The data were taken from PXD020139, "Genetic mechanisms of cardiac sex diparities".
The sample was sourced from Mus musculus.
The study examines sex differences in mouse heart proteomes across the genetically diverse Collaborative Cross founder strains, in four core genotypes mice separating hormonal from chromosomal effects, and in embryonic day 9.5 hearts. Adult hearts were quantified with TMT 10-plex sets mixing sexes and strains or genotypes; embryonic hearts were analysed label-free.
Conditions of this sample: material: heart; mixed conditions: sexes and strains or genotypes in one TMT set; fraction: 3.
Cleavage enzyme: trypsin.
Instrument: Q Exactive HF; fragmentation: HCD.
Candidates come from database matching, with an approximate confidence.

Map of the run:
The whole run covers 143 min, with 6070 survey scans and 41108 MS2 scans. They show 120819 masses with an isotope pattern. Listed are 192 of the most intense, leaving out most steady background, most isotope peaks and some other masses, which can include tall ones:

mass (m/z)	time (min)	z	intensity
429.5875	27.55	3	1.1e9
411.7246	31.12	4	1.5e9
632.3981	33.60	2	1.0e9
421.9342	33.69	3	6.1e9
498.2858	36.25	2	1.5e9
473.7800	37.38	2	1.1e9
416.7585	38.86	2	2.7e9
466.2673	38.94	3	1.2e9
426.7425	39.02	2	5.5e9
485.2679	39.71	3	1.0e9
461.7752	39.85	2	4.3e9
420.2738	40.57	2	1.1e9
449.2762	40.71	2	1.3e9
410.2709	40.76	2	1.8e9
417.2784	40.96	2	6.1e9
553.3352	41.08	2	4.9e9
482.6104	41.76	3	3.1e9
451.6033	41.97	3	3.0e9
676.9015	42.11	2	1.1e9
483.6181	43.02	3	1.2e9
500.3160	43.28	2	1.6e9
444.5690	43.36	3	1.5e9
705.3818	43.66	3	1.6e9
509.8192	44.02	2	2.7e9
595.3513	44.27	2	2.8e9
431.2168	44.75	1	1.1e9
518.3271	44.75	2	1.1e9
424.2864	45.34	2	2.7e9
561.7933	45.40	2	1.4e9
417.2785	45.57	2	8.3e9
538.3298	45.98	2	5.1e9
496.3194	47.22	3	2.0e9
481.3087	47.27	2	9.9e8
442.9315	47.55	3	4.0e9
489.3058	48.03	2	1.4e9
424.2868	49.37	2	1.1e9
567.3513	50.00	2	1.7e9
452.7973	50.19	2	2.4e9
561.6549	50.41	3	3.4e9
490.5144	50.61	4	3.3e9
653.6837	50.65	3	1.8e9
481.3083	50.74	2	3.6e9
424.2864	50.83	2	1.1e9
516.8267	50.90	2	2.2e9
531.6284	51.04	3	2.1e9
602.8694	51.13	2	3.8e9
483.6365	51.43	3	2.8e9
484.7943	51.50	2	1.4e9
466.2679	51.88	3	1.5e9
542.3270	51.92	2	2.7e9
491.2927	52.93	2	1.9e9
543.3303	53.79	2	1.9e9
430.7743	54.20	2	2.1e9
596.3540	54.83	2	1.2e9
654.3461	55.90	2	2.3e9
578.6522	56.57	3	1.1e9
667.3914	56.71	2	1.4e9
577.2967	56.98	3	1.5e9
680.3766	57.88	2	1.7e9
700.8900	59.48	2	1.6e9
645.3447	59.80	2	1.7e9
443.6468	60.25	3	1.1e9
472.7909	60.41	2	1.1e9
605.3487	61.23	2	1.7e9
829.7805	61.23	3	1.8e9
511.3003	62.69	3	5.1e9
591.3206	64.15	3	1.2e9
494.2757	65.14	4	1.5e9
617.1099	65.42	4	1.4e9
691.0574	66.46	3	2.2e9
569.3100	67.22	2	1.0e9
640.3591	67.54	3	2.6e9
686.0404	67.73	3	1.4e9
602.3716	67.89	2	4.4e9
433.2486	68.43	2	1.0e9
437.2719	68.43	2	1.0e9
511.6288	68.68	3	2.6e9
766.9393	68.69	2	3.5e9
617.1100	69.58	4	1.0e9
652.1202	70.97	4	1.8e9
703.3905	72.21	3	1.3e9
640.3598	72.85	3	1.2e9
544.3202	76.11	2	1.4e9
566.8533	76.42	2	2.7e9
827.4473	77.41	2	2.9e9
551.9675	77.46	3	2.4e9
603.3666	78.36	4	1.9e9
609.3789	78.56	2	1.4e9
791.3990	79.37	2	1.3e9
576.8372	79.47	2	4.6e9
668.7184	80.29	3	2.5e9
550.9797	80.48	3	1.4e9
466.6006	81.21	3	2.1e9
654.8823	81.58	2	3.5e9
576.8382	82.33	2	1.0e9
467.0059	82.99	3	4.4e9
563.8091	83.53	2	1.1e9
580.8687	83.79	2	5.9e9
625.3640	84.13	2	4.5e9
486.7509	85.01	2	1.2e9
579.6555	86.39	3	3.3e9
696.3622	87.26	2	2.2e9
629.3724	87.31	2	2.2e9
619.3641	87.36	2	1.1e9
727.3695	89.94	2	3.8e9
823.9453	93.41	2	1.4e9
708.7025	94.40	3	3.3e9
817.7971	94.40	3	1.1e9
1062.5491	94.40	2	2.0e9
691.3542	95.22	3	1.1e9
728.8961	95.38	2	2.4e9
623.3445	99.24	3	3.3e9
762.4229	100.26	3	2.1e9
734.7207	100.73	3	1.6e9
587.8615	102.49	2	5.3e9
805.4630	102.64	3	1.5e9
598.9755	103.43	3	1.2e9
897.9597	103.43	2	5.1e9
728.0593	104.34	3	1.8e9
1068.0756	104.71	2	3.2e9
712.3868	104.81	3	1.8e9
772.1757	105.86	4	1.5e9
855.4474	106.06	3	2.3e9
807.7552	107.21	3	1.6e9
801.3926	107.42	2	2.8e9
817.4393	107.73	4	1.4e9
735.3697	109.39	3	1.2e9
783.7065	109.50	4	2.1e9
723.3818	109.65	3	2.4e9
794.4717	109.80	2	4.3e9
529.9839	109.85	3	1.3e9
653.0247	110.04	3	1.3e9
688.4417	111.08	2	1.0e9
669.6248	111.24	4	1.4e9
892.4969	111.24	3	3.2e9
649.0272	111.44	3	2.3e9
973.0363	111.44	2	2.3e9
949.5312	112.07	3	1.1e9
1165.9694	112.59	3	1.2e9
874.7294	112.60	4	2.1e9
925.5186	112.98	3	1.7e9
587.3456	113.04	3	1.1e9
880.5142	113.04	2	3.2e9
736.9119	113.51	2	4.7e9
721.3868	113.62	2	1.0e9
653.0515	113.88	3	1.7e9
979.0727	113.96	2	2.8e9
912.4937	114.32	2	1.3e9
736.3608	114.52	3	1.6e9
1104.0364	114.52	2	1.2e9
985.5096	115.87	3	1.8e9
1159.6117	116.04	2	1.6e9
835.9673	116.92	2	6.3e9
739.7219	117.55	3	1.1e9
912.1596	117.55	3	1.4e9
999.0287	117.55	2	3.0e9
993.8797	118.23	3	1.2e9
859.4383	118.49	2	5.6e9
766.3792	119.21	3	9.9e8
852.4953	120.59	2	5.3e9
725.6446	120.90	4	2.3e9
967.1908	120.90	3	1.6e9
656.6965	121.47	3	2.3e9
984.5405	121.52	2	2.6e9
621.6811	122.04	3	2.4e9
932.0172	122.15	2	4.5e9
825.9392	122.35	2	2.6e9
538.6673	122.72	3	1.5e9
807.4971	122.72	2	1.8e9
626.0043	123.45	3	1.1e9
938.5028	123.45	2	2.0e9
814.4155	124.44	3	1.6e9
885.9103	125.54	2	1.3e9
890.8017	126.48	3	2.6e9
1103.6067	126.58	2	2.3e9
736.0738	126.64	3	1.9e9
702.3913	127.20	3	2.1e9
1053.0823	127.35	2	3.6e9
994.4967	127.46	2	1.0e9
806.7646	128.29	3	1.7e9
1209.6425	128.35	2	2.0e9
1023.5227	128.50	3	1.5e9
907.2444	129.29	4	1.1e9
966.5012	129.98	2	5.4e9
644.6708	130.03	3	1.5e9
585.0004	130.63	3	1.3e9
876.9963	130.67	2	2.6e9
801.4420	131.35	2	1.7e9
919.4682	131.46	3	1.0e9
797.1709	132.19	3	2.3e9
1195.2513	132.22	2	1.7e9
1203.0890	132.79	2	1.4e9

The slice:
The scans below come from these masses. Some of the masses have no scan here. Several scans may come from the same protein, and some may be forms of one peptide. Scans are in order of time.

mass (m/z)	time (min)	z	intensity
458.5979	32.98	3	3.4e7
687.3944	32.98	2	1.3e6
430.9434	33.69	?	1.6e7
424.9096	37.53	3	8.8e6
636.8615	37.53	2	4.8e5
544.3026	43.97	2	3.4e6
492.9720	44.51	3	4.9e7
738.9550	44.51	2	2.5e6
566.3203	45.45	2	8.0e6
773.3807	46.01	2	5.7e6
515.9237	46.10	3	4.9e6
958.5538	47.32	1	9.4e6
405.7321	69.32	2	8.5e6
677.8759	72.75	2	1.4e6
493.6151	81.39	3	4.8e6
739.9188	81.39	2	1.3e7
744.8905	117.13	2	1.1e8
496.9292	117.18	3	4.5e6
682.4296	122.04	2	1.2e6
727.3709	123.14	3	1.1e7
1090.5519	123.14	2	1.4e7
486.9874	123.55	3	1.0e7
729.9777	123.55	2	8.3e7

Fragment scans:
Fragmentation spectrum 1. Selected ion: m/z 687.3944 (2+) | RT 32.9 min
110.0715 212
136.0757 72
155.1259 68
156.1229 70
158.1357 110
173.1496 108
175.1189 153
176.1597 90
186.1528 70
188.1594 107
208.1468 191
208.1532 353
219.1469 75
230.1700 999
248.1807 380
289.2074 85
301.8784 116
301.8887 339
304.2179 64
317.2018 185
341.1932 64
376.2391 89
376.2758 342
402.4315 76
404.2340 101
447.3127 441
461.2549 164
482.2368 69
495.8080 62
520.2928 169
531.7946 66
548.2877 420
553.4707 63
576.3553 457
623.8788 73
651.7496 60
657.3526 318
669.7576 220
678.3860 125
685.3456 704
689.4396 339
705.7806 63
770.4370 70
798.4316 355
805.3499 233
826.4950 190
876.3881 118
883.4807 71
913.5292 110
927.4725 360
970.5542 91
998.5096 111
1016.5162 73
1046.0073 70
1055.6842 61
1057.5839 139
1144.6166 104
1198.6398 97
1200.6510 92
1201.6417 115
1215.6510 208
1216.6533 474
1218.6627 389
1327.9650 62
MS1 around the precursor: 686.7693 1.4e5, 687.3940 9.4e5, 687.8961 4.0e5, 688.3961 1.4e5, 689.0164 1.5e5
Candidate: [+229.1629]-SSGSHLEAK[+229.1629] (99%)
Peak annotations:
376.2758 → y1
447.3127 → y2
576.3553 → y3
689.4396 → y4
826.4950 → y5
913.5292 → y6
970.5542 → y7
1057.5839 → y8
317.2018 → b1
404.2340 → b2
461.2549 → b3
548.2877 → b4
685.3456 → b5
798.4316 → b6
927.4725 → b7
998.5096 → b8
520.2928 → y8-H2O^2+
289.2074 → a1
376.2391 → a2
657.3526 → a5
770.4370 → a6
678.3860 → precursor-H2O^2+
110.0715 → immonium H
230.1700 → whole tag

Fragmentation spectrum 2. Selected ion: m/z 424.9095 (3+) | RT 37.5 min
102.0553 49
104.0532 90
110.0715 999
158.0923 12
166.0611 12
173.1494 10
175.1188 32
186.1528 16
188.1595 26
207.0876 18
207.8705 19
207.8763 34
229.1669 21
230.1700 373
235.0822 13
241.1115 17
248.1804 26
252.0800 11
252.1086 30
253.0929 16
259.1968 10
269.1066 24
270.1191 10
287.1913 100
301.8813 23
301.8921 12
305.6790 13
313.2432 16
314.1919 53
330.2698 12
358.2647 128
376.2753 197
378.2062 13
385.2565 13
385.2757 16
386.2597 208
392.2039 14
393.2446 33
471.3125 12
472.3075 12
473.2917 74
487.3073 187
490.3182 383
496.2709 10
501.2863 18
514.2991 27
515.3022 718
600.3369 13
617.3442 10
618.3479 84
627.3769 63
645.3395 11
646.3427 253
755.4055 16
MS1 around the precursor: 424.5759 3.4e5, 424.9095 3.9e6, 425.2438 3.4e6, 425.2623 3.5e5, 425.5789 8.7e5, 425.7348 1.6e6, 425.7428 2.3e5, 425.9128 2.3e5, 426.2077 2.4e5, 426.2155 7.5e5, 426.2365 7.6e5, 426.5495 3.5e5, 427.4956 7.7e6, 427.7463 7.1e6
Candidate: [+229.1629]-GVEMHNK[+229.1629] (99%)
Peak annotations:
376.2753 → y1
490.3182 → y2
627.3769 → y3
314.1919 → y3^2+
287.1913 → b1
386.2597 → b2
515.3022 → b3
646.3427 → b4
392.2039 → b5^2+
472.3075 → y2-H2O
473.2917 → y2-NH3
305.6790 → y3-NH3^2+
259.1968 → a1
358.2647 → a2
487.3073 → a3
618.3479 → a4
241.1115 → int. MH-CO
252.1086 → int. HN
269.1066 → int. MH
102.0553 → immonium E
104.0532 → immonium M
110.0715 → immonium H
230.1700 → whole tag

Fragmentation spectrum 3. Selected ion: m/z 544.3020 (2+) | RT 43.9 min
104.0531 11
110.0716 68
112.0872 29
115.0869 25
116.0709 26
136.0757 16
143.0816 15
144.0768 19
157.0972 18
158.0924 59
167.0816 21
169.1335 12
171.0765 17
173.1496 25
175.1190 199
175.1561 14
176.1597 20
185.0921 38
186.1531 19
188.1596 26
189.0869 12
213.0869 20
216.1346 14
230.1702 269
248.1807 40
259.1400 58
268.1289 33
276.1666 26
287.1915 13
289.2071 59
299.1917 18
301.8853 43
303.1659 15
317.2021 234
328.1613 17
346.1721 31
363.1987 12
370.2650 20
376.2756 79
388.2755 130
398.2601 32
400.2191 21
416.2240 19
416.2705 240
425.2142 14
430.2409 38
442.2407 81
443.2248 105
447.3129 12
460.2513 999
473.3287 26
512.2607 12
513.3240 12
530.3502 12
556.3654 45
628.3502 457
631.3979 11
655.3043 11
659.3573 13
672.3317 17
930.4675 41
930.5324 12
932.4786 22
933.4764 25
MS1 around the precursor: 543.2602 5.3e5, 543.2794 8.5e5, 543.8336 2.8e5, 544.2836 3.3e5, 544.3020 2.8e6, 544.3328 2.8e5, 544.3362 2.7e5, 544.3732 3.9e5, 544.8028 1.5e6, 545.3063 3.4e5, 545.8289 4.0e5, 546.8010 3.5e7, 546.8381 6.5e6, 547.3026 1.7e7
Candidate: [+229.1629]-SVPDPSTR (99%)
Peak annotations:
175.1190 → y1
276.1666 → y2
363.1987 → y3
460.2513 → y4
672.3317 → y6
317.2021 → b1
416.2705 → b2
513.3240 → b3
628.3502 → b4
158.0924 → y1-NH3
259.1400 → y2-NH3
346.1721 → y3-NH3
442.2407 → y4-H2O
443.2248 → y4-NH3
655.3043 → y6-NH3
398.2601 → b2-H2O
289.2071 → a1
388.2755 → a2
157.0972 → int. PS-CO
167.0816 → int. PS-H2O
171.0765 → int. ST-H2O
185.0921 → int. PS
189.0869 → int. ST
213.0869 → int. PD
112.0872 → immonium R-NH3
230.1702 → whole tag

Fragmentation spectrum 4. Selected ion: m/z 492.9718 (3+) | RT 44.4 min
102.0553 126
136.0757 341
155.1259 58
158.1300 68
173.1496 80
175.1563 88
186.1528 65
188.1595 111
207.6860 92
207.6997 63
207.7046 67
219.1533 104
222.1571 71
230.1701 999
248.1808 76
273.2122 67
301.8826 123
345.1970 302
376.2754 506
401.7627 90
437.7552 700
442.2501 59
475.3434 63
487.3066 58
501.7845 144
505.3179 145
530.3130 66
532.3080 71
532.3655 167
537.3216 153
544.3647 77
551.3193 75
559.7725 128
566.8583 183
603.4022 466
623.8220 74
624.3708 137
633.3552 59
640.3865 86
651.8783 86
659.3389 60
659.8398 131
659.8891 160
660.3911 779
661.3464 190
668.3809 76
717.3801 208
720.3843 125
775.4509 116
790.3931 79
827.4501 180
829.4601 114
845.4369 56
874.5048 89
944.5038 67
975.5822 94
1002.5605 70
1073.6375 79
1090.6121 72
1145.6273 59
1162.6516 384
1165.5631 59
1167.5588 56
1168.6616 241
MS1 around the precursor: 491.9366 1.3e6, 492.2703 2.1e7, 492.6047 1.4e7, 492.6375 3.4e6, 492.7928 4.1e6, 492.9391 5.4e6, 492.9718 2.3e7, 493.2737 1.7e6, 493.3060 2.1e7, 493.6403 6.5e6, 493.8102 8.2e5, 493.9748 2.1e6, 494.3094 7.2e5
Candidate: [+229.1629]-DK[+229.1629]GDAGVK[+229.1629] (99%)
Peak annotations:
376.2754 → y1
475.3434 → y2
532.3655 → y3
603.4022 → y4
775.4509 → y6
566.8583 → y7^2+
345.1970 → b1
874.5048 → b4
437.7552 → b4^2+
1002.5605 → b6
501.7845 → b6^2+
551.3193 → b7^2+
530.3130 → int. K[+229.1629]GD
230.1701 → whole tag

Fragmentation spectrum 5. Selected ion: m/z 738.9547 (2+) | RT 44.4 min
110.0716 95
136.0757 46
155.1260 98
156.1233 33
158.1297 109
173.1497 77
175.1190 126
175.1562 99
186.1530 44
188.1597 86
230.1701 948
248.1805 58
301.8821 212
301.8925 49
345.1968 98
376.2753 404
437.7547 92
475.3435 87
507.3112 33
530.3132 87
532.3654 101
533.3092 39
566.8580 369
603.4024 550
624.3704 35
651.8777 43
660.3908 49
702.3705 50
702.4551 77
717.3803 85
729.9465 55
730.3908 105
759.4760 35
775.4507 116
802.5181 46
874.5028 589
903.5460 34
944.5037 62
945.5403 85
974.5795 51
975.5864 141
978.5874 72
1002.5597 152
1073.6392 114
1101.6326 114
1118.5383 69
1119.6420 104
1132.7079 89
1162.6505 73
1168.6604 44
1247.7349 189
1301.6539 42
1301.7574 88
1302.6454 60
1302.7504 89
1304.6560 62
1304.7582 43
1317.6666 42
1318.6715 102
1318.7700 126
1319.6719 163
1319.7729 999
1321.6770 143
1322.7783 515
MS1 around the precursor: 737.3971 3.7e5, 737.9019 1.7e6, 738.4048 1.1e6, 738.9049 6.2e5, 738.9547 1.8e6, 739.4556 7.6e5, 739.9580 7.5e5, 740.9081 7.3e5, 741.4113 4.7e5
The same neutral mass as scan 4, in a different charge state and at about the same time. Shared peaks include that scan's b4^2+, b6, y1, y2, y3, y4, y6 and y7^2+.
Candidate: [+229.1629]-DK[+229.1629]GDAGVK[+229.1629] (99%)
Peak annotations:
376.2753 → y1
475.3435 → y2
532.3654 → y3
603.4024 → y4
775.4507 → y6
1132.7079 → y7
566.8580 → y7^2+
345.1968 → b1
702.4551 → b2
759.4760 → b3
874.5028 → b4
437.7547 → b4^2+
945.5403 → b5
1002.5597 → b6
1101.6326 → b7
1073.6392 → a7
729.9465 → precursor-H2O^2+
530.3132 → int. K[+229.1629]GD
230.1701 → whole tag

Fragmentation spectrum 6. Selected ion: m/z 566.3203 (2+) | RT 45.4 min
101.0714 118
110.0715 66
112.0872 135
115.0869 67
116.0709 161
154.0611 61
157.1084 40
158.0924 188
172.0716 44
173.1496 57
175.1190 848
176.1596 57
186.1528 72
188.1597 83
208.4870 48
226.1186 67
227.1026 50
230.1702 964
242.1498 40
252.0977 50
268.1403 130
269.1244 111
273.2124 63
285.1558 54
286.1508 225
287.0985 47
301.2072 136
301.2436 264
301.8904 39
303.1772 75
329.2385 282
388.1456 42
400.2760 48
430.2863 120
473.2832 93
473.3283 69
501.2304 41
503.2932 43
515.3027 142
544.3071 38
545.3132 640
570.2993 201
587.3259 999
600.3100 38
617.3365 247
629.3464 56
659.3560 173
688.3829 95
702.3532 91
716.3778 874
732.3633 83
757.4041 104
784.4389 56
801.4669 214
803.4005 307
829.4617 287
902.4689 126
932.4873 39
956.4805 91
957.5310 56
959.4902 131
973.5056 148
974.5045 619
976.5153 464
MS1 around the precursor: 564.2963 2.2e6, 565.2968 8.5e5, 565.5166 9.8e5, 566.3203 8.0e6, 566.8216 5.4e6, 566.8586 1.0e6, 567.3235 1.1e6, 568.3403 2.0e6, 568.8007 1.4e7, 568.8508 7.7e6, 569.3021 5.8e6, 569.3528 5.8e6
Candidate: [+229.1629]-VTDNGLQR (99%)
Peak annotations:
175.1190 → y1
303.1772 → y2
473.2832 → y4
587.3259 → y5
702.3532 → y6
803.4005 → y7
329.2385 → b1
430.2863 → b2
545.3132 → b3
659.3560 → b4
716.3778 → b5
829.4617 → b6
157.1084 → y1-H2O
158.0924 → y1-NH3
286.1508 → y2-NH3
570.2993 → y5-NH3
301.2436 → a1
688.3829 → a5
801.4669 → a6
172.0716 → int. NG
242.1498 → int. LQ
285.1558 → int. NGL
287.0985 → int. DNG
388.1456 → int. TDNG
101.0714 → immonium Q
112.0872 → immonium R-NH3
230.1702 → whole tag

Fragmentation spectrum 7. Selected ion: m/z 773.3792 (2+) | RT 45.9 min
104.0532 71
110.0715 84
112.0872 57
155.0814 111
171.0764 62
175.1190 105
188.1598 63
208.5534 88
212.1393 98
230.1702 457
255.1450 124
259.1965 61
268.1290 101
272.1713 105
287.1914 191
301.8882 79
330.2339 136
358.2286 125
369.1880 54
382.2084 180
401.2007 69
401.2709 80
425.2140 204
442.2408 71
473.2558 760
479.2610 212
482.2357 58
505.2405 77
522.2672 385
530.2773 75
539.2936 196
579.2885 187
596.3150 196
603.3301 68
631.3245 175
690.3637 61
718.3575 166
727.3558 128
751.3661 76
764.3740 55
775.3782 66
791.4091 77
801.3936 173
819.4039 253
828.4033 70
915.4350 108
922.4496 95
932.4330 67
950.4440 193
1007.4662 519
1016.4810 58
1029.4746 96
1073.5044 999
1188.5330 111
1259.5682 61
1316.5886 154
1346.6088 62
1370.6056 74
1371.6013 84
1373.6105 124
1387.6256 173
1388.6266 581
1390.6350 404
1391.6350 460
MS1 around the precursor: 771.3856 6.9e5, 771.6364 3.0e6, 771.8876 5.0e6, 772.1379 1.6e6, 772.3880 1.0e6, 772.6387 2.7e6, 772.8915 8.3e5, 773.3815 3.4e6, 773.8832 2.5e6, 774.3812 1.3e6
Candidate: [+229.1629]-GADGTSTMGPP[+15.9949]GPR (99%)
Peak annotations:
175.1190 → y1
272.1713 → y2
442.2408 → y4
539.2936 → y5
596.3150 → y6
727.3558 → y7
828.4033 → y8
915.4350 → y9
1016.4810 → y10
1073.5044 → y11
1188.5330 → y12
1259.5682 → y13
287.1914 → b1
358.2286 → b2
473.2558 → b3
530.2773 → b4
631.3245 → b5
718.3575 → b6
819.4039 → b7
950.4440 → b8
1007.4662 → b9
255.1450 → y2-NH3
425.2140 → y4-NH3
522.2672 → y5-NH3
579.2885 → y6-NH3
801.3936 → b7-H2O
932.4330 → b8-H2O
259.1965 → a1
330.2339 → a2
603.3301 → a5
690.3637 → a6
791.4091 → a7
922.4496 → a8
764.3740 → precursor-H2O^2+
155.0814 → int. GP
171.0764 → int. P[+15.9949]G
268.1290 → int. GPP[+15.9949]
104.0532 → immonium M
112.0872 → immonium R-NH3
230.1702 → whole tag

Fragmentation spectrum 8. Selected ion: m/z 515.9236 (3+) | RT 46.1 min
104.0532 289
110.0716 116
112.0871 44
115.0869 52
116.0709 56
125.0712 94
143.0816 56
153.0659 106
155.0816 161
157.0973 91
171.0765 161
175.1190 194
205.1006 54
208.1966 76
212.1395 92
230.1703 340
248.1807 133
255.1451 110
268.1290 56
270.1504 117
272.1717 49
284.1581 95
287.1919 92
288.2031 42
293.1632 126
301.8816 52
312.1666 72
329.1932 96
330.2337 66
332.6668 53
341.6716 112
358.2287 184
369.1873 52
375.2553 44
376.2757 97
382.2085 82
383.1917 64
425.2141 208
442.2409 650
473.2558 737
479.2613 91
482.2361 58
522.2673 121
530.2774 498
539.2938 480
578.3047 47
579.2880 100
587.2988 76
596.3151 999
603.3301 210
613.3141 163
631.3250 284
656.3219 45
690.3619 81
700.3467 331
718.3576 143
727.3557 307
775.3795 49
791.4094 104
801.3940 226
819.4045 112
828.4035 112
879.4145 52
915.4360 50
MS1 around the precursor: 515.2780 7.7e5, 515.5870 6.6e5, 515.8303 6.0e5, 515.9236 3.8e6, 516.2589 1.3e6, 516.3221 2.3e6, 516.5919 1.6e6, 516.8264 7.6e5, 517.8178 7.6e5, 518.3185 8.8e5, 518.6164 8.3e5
Same neutral mass as scan 7, at another charge and at about the same time. Shared peaks include scan 7's y1, y2, y4, y5, y6, y7, y8 and y9.
Candidate: [+229.1629]-GADGTSTMGPP[+15.9949]GPR (99%)
Peak annotations:
175.1190 → y1
272.1717 → y2
329.1932 → y3
442.2409 → y4
539.2938 → y5
270.1504 → y5^2+
596.3151 → y6
727.3557 → y7
828.4035 → y8
915.4360 → y9
287.1919 → b1
358.2287 → b2
473.2558 → b3
530.2774 → b4
631.3250 → b5
718.3576 → b6
819.4045 → b7
255.1451 → y2-NH3
312.1666 → y3-NH3
425.2141 → y4-NH3
522.2673 → y5-NH3
579.2880 → y6-NH3
613.3141 → b5-H2O
700.3467 → b6-H2O
801.3940 → b7-H2O
330.2337 → a2
603.3301 → a5
690.3619 → a6
791.4094 → a7
143.0816 → int. P[+15.9949]G-CO
155.0816 → int. GP
171.0765 → int. P[+15.9949]G
268.1290 → int. GPP[+15.9949]
104.0532 → immonium M
112.0871 → immonium R-NH3
230.1703 → whole tag

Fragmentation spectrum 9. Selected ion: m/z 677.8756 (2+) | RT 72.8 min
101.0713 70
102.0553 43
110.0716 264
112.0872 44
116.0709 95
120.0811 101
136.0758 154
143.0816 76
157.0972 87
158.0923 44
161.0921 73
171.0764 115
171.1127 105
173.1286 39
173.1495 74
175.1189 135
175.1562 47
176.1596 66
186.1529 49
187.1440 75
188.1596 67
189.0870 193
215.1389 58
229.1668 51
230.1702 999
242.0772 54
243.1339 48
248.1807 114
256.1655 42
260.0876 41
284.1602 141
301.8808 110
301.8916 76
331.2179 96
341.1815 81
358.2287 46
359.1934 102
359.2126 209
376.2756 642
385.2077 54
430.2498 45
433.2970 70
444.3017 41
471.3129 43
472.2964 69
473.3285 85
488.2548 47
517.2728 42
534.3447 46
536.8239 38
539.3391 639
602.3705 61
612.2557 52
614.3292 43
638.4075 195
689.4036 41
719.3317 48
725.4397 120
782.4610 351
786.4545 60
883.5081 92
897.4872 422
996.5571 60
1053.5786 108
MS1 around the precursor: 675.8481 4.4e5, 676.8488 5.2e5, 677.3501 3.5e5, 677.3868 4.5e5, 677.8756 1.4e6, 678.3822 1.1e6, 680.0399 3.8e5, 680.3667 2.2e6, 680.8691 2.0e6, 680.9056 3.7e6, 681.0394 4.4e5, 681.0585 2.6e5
Candidate: STIGVDGSVYK[+229.1629] (99%)
Peak annotations:
376.2756 → y1
539.3391 → y2
638.4075 → y3
725.4397 → y4
782.4610 → y5
897.4872 → y6
996.5571 → y7
1053.5786 → y8
189.0870 → b2
359.1934 → b4
171.0764 → b2-H2O
284.1602 → b3-H2O
341.1815 → b4-H2O
161.0921 → a2
157.0972 → int. GV
171.1127 → int. IG
187.1440 → int. TI-CO
215.1389 → int. TI
242.0772 → int. DGS-H2O
260.0876 → int. DGS
385.2077 → int. IGVD
136.0758 → immonium Y
230.1702 → whole tag

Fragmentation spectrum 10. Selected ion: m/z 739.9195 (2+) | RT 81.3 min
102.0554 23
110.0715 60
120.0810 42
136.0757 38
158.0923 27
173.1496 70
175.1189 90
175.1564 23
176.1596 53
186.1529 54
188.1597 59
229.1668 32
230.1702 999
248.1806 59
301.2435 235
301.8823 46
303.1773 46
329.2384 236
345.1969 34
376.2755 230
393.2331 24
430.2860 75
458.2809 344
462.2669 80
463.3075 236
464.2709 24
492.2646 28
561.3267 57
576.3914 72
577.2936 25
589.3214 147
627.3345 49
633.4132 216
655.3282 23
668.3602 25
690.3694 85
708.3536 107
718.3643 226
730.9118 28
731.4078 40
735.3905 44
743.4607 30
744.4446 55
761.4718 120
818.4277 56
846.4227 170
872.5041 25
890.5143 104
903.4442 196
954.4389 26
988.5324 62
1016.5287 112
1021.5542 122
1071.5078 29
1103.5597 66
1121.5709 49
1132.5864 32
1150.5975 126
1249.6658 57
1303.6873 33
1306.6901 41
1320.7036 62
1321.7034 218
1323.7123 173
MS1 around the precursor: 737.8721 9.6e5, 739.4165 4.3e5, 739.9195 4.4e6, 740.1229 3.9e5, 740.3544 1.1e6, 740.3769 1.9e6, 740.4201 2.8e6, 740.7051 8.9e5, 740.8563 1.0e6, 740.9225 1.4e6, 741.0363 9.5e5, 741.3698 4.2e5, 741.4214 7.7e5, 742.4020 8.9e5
Candidate: [+229.1629]-VEMEQGLSK[+229.1629] (99%)
Peak annotations:
376.2755 → y1
463.3075 → y2
576.3914 → y3
633.4132 → y4
761.4718 → y5
890.5143 → y6
1021.5542 → y7
1150.5975 → y8
329.2384 → b1
458.2809 → b2
589.3214 → b3
718.3643 → b4
846.4227 → b5
903.4442 → b6
1016.5287 → b7
1103.5597 → b8
743.4607 → y5-H2O
744.4446 → y5-NH3
872.5041 → y6-H2O
1132.5864 → y8-H2O
301.2435 → a1
430.2860 → a2
561.3267 → a3
690.3694 → a4
818.4277 → a5
988.5324 → a7
730.9118 → precursor-H2O^2+
731.4078 → precursor-NH3^2+
102.0554 → immonium E
230.1702 → whole tag

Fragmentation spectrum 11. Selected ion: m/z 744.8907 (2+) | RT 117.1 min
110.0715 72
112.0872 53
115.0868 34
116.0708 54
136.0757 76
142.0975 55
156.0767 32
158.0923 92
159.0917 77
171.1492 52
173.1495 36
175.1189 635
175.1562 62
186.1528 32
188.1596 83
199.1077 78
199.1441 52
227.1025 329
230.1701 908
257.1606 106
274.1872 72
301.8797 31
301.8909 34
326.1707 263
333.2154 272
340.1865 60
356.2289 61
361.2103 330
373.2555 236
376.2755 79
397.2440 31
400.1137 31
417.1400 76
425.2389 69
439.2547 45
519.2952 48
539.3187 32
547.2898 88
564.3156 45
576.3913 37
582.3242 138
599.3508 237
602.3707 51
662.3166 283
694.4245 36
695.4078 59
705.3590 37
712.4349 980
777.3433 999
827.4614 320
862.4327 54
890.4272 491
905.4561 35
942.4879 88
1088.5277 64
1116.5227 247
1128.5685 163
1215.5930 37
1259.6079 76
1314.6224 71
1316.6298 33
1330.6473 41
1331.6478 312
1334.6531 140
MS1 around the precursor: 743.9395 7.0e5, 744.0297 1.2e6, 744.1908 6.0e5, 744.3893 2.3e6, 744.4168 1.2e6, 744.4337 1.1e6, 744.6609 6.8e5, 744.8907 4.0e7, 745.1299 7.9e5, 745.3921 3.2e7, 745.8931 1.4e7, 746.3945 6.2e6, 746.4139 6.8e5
Candidate: [+229.1629]-MWDDLPEVVR (99%)
Peak annotations:
175.1189 → y1
274.1872 → y2
373.2555 → y3
599.3508 → y5
712.4349 → y6
827.4614 → y7
942.4879 → y8
1128.5685 → y9
361.2103 → b1
547.2898 → b2
662.3166 → b3
777.3433 → b4
890.4272 → b5
1116.5227 → b7
1215.5930 → b8
158.0923 → y1-NH3
257.1606 → y2-NH3
356.2289 → y3-NH3
582.3242 → y5-NH3
694.4245 → y6-H2O
695.4078 → y6-NH3
333.2154 → a1
519.2952 → a2
862.4327 → a5
1088.5277 → a7
171.1492 → int. VV-CO
199.1077 → int. PE-CO
199.1441 → int. VV
227.1025 → int. PE
326.1707 → int. DLP
340.1865 → int. LPE
417.1400 → int. WDD
425.2389 → int. PEVV
439.2547 → int. LPEV
112.0872 → immonium R-NH3
159.0917 → immonium W
230.1701 → whole tag

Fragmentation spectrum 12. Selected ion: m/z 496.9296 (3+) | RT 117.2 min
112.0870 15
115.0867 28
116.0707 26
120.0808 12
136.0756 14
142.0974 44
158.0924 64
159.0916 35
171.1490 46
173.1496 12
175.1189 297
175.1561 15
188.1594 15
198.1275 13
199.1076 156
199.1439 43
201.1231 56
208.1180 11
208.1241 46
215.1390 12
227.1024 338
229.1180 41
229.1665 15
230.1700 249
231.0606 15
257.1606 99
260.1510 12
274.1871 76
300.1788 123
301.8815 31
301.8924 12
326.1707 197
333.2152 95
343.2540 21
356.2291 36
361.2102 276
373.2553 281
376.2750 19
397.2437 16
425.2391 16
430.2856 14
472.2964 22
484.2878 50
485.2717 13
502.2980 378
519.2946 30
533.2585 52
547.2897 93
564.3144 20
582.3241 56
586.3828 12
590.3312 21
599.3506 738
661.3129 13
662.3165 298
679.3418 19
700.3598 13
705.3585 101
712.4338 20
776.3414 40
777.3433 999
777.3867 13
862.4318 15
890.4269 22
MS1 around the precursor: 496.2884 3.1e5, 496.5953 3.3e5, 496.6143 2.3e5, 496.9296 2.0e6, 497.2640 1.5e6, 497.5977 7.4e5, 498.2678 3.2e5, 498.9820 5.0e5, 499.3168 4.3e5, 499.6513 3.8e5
The same neutral mass as scan 11, at another charge and at about the same time. The peaks in common include that scan's b3, b4, b5, y1, y2, y3, y5 and y6.
Candidate: [+229.1629]-MWDDLPEVVR (99%)
Peak annotations:
175.1189 → y1
274.1871 → y2
373.2553 → y3
502.2980 → y4
599.3506 → y5
300.1788 → y5^2+
712.4338 → y6
361.2102 → b1
547.2897 → b2
662.3165 → b3
777.3433 → b4
890.4269 → b5
158.0924 → y1-NH3
257.1606 → y2-NH3
356.2291 → y3-NH3
484.2878 → y4-H2O
485.2717 → y4-NH3
582.3241 → y5-NH3
333.2152 → a1
519.2946 → a2
862.4318 → a5
171.1490 → int. VV-CO
199.1076 → int. PE-CO
199.1439 → int. VV
201.1231 → int. DL-CO
227.1024 → int. PE
229.1180 → int. DL
231.0606 → int. DD
326.1707 → int. DLP
425.2391 → int. PEVV
112.0870 → immonium R-NH3
159.0916 → immonium W
230.1700 → whole tag

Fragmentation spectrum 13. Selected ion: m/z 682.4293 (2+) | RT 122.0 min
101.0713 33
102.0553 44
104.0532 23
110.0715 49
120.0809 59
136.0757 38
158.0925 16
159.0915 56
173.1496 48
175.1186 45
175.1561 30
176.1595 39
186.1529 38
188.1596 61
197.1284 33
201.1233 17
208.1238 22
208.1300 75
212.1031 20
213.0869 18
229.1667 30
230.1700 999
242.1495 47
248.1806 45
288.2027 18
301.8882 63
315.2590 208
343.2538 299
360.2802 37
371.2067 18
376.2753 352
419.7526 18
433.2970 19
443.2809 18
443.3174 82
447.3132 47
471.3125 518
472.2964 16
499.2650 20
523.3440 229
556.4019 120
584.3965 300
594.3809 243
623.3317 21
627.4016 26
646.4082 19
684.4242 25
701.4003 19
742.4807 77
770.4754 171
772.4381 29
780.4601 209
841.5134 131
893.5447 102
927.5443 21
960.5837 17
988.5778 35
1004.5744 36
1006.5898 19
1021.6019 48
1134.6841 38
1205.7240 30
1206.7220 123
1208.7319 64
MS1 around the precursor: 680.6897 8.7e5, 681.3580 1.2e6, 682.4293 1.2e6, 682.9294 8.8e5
Candidate: [+229.1629]-LQLWAFK[+229.1629] (99%)
Peak annotations:
376.2753 → y1
523.3440 → y2
594.3809 → y3
780.4601 → y4
893.5447 → y5
1021.6019 → y6
343.2538 → b1
471.3125 → b2
584.3965 → b3
770.4754 → b4
841.5134 → b5
988.5778 → b6
1004.5744 → y6-NH3
315.2590 → a1
443.3174 → a2
556.4019 → a3
742.4807 → a4
960.5837 → a6
242.1495 → int. QL
371.2067 → int. LWA
499.2650 → int. QLWA
101.0713 → immonium Q
120.0809 → immonium F
159.0915 → immonium W
230.1700 → whole tag

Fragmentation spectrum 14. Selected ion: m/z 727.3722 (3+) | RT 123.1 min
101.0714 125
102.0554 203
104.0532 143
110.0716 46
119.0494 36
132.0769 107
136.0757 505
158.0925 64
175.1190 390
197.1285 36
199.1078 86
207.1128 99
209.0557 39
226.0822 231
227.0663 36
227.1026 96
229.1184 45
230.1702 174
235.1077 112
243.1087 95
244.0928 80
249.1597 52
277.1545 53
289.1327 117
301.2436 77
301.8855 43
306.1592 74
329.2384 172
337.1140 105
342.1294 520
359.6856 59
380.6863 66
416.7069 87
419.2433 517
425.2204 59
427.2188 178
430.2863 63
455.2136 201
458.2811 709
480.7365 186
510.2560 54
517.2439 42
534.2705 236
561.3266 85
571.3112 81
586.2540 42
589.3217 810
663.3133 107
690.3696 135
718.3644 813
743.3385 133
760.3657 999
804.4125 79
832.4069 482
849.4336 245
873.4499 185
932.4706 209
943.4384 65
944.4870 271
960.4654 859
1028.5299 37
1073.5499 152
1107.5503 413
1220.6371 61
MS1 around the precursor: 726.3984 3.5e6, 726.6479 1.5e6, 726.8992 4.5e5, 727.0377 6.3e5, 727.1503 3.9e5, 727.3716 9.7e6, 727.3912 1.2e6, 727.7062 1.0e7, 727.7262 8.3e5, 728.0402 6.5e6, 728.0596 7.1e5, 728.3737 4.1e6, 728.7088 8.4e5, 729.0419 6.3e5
Candidate: [+229.1629]-VEMENQIYAIPEDIMR (99%)
Peak annotations:
175.1190 → y1
306.1592 → y2
419.2433 → y3
534.2705 → y4
663.3133 → y5
760.3657 → y6
380.6863 → y6^2+
873.4499 → y7
944.4870 → y8
1107.5503 → y9
1220.6371 → y10
329.2384 → b1
458.2811 → b2
589.3217 → b3
718.3644 → b4
832.4069 → b5
960.4654 → b6
1073.5499 → b7
158.0925 → y1-NH3
289.1327 → y2-NH3
517.2439 → y4-NH3
743.3385 → y6-NH3
571.3112 → b3-H2O
943.4384 → b6-NH3
301.2436 → a1
430.2863 → a2
561.3266 → a3
690.3696 → a4
804.4125 → a5
932.4706 → a6
199.1078 → int. PE-CO
207.1128 → int. YA-CO
226.0822 → int. EN-H2O
227.1026 → int. PE
229.1184 → int. DI
235.1077 → int. YA
243.1087 → int. NQ
244.0928 → int. EN
249.1597 → int. IY-CO
277.1545 → int. IY
342.1294 → int. PED
455.2136 → int. IPED
586.2540 → int. PEDIM
101.0714 → immonium Q
102.0554 → immonium E
104.0532 → immonium M
136.0757 → immonium Y
230.1702 → whole tag

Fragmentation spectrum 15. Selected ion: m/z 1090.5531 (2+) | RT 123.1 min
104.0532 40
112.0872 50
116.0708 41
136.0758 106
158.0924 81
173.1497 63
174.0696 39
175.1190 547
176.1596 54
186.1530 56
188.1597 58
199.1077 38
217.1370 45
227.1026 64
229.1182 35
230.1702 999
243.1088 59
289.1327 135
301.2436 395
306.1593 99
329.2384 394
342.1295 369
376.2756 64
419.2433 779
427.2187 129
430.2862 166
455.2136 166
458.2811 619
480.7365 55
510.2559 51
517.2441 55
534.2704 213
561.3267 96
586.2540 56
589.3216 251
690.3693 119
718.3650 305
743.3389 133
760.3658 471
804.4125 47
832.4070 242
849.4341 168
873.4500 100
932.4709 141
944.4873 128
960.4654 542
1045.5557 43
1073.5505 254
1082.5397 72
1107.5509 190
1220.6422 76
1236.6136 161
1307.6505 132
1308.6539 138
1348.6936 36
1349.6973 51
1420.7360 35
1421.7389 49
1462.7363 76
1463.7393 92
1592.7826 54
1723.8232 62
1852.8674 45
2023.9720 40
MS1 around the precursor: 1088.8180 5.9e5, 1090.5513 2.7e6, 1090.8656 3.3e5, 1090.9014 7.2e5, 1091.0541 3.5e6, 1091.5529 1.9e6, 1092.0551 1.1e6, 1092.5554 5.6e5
Same neutral mass as scan 14, in a different charge state and at about the same time. Shared peaks include scan 14's y2, y3, y4, y6, y7, y8, y9 and y10.
Candidate: [+229.1629]-VEMENQIYAIPEDIMR (99%)
Peak annotations:
175.1190 → y1
306.1593 → y2
419.2433 → y3
534.2704 → y4
760.3658 → y6
873.4500 → y7
944.4873 → y8
1107.5509 → y9
1220.6422 → y10
1348.6936 → y11
1462.7363 → y12
329.2384 → b1
458.2811 → b2
589.3216 → b3
718.3650 → b4
832.4070 → b5
960.4654 → b6
1073.5505 → b7
1236.6136 → b8
1307.6505 → b9
1420.7360 → b10
158.0924 → y1-NH3
289.1327 → y2-NH3
517.2441 → y4-NH3
743.3389 → y6-NH3
301.2436 → a1
430.2862 → a2
561.3267 → a3
690.3693 → a4
804.4125 → a5
932.4709 → a6
1045.5557 → a7
199.1077 → int. PE-CO
227.1026 → int. PE
229.1182 → int. DI
243.1088 → int. NQ
342.1295 → int. PED
455.2136 → int. IPED
586.2540 → int. PEDIM
104.0532 → immonium M
112.0872 → immonium R-NH3
136.0758 → immonium Y
230.1702 → whole tag
1308.6539 → b9 iso1
1349.6973 → y11 iso1
1421.7389 → b10 iso1
1463.7393 → y12 iso1

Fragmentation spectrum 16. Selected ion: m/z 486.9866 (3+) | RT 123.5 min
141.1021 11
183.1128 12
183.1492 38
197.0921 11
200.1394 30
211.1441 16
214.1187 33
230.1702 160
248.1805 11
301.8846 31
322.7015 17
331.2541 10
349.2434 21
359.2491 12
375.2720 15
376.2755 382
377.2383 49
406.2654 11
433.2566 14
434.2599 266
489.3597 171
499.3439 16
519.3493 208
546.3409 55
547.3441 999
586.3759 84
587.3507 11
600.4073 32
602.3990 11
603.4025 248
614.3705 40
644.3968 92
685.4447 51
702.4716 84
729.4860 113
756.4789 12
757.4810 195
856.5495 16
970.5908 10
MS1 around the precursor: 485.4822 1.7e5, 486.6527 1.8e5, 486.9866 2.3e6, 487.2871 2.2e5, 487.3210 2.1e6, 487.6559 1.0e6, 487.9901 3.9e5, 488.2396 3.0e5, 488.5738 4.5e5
Candidate: [+229.1629]-FGLPIVNLK[+229.1629] (99%)
Peak annotations:
376.2755 → y1
489.3597 → y2
603.4025 → y3
702.4716 → y4
377.2383 → b1
434.2599 → b2
547.3441 → b3
644.3968 → b4
757.4810 → b5
856.5495 → b6
970.5908 → b7
359.2491 → y1-NH3
586.3759 → y3-NH3
685.4447 → y4-NH3
349.2434 → a1
406.2654 → a2
519.3493 → a3
729.4860 → a5
183.1492 → int. LP-CO
211.1441 → int. LP
214.1187 → int. VN
230.1702 → whole tag

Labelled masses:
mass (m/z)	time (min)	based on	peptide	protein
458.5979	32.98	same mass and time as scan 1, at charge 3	[+229.1629]-SSGSHLEAK[+229.1629]	Tmem109
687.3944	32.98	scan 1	[+229.1629]-SSGSHLEAK[+229.1629]	Tmem109
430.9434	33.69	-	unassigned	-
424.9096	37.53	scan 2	[+229.1629]-GVEMHNK[+229.1629]	Hk2
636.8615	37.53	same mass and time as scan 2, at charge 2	[+229.1629]-GVEMHNK[+229.1629]	Hk2
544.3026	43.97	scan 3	[+229.1629]-SVPDPSTR	Tmem109
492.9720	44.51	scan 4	[+229.1629]-DK[+229.1629]GDAGVK[+229.1629]	Bdh1
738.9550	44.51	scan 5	[+229.1629]-DK[+229.1629]GDAGVK[+229.1629]	Bdh1
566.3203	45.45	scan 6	[+229.1629]-VTDNGLQR	Hk2
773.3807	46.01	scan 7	[+229.1629]-GADGTSTMGPP[+15.9949]GPR	Col15a1
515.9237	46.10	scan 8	[+229.1629]-GADGTSTMGPP[+15.9949]GPR	Col15a1
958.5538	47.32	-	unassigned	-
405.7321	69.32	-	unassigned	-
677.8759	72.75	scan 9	STIGVDGSVYK[+229.1629]	Hk2
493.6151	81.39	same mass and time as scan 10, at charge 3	[+229.1629]-VEMEQGLSK[+229.1629]	Hk2
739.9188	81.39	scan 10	[+229.1629]-VEMEQGLSK[+229.1629]	Hk2
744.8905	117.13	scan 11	[+229.1629]-MWDDLPEVVR	Bdh1
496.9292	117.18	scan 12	[+229.1629]-MWDDLPEVVR	Bdh1
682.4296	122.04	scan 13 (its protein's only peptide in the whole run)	[+229.1629]-LQLWAFK[+229.1629]	Fhod1 (rests on one peptide)
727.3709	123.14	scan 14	[+229.1629]-VEMENQIYAIPEDIMR	Hk2
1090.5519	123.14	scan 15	[+229.1629]-VEMENQIYAIPEDIMR	Hk2
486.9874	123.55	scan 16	[+229.1629]-FGLPIVNLK[+229.1629]	Col15a1
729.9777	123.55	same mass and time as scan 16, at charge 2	[+229.1629]-FGLPIVNLK[+229.1629]	Col15a1

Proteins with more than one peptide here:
- Scans 1 and 3: 2 peptides of Voltage-gated monoatomic cation channel TMEM109 (Tmem109, Q3UBX0). These scans cover residues 178-185 and 207-215 of its 243 residues.
- Scans 2, 6, 9, 10, 14 and 15: 5 peptides of Hexokinase-2 (Hk2, O08528). These scans cover residues 97-120, 408-418, 493-501 and 552-558 of its 917 residues.
- Scans 4, 5, 11 and 12: 2 peptides of D-beta-hydroxybutyrate dehydrogenase, mitochondrial (Bdh1, Q80XN0). These scans cover residues 90-97 and 260-269 of its 343 residues.
- Scans 7, 8 and 16: 2 peptides of Collagen alpha-1(XV) chain (Col15a1, O35206). These scans cover residues 764-777 and 1250-1258 of its 1367 residues.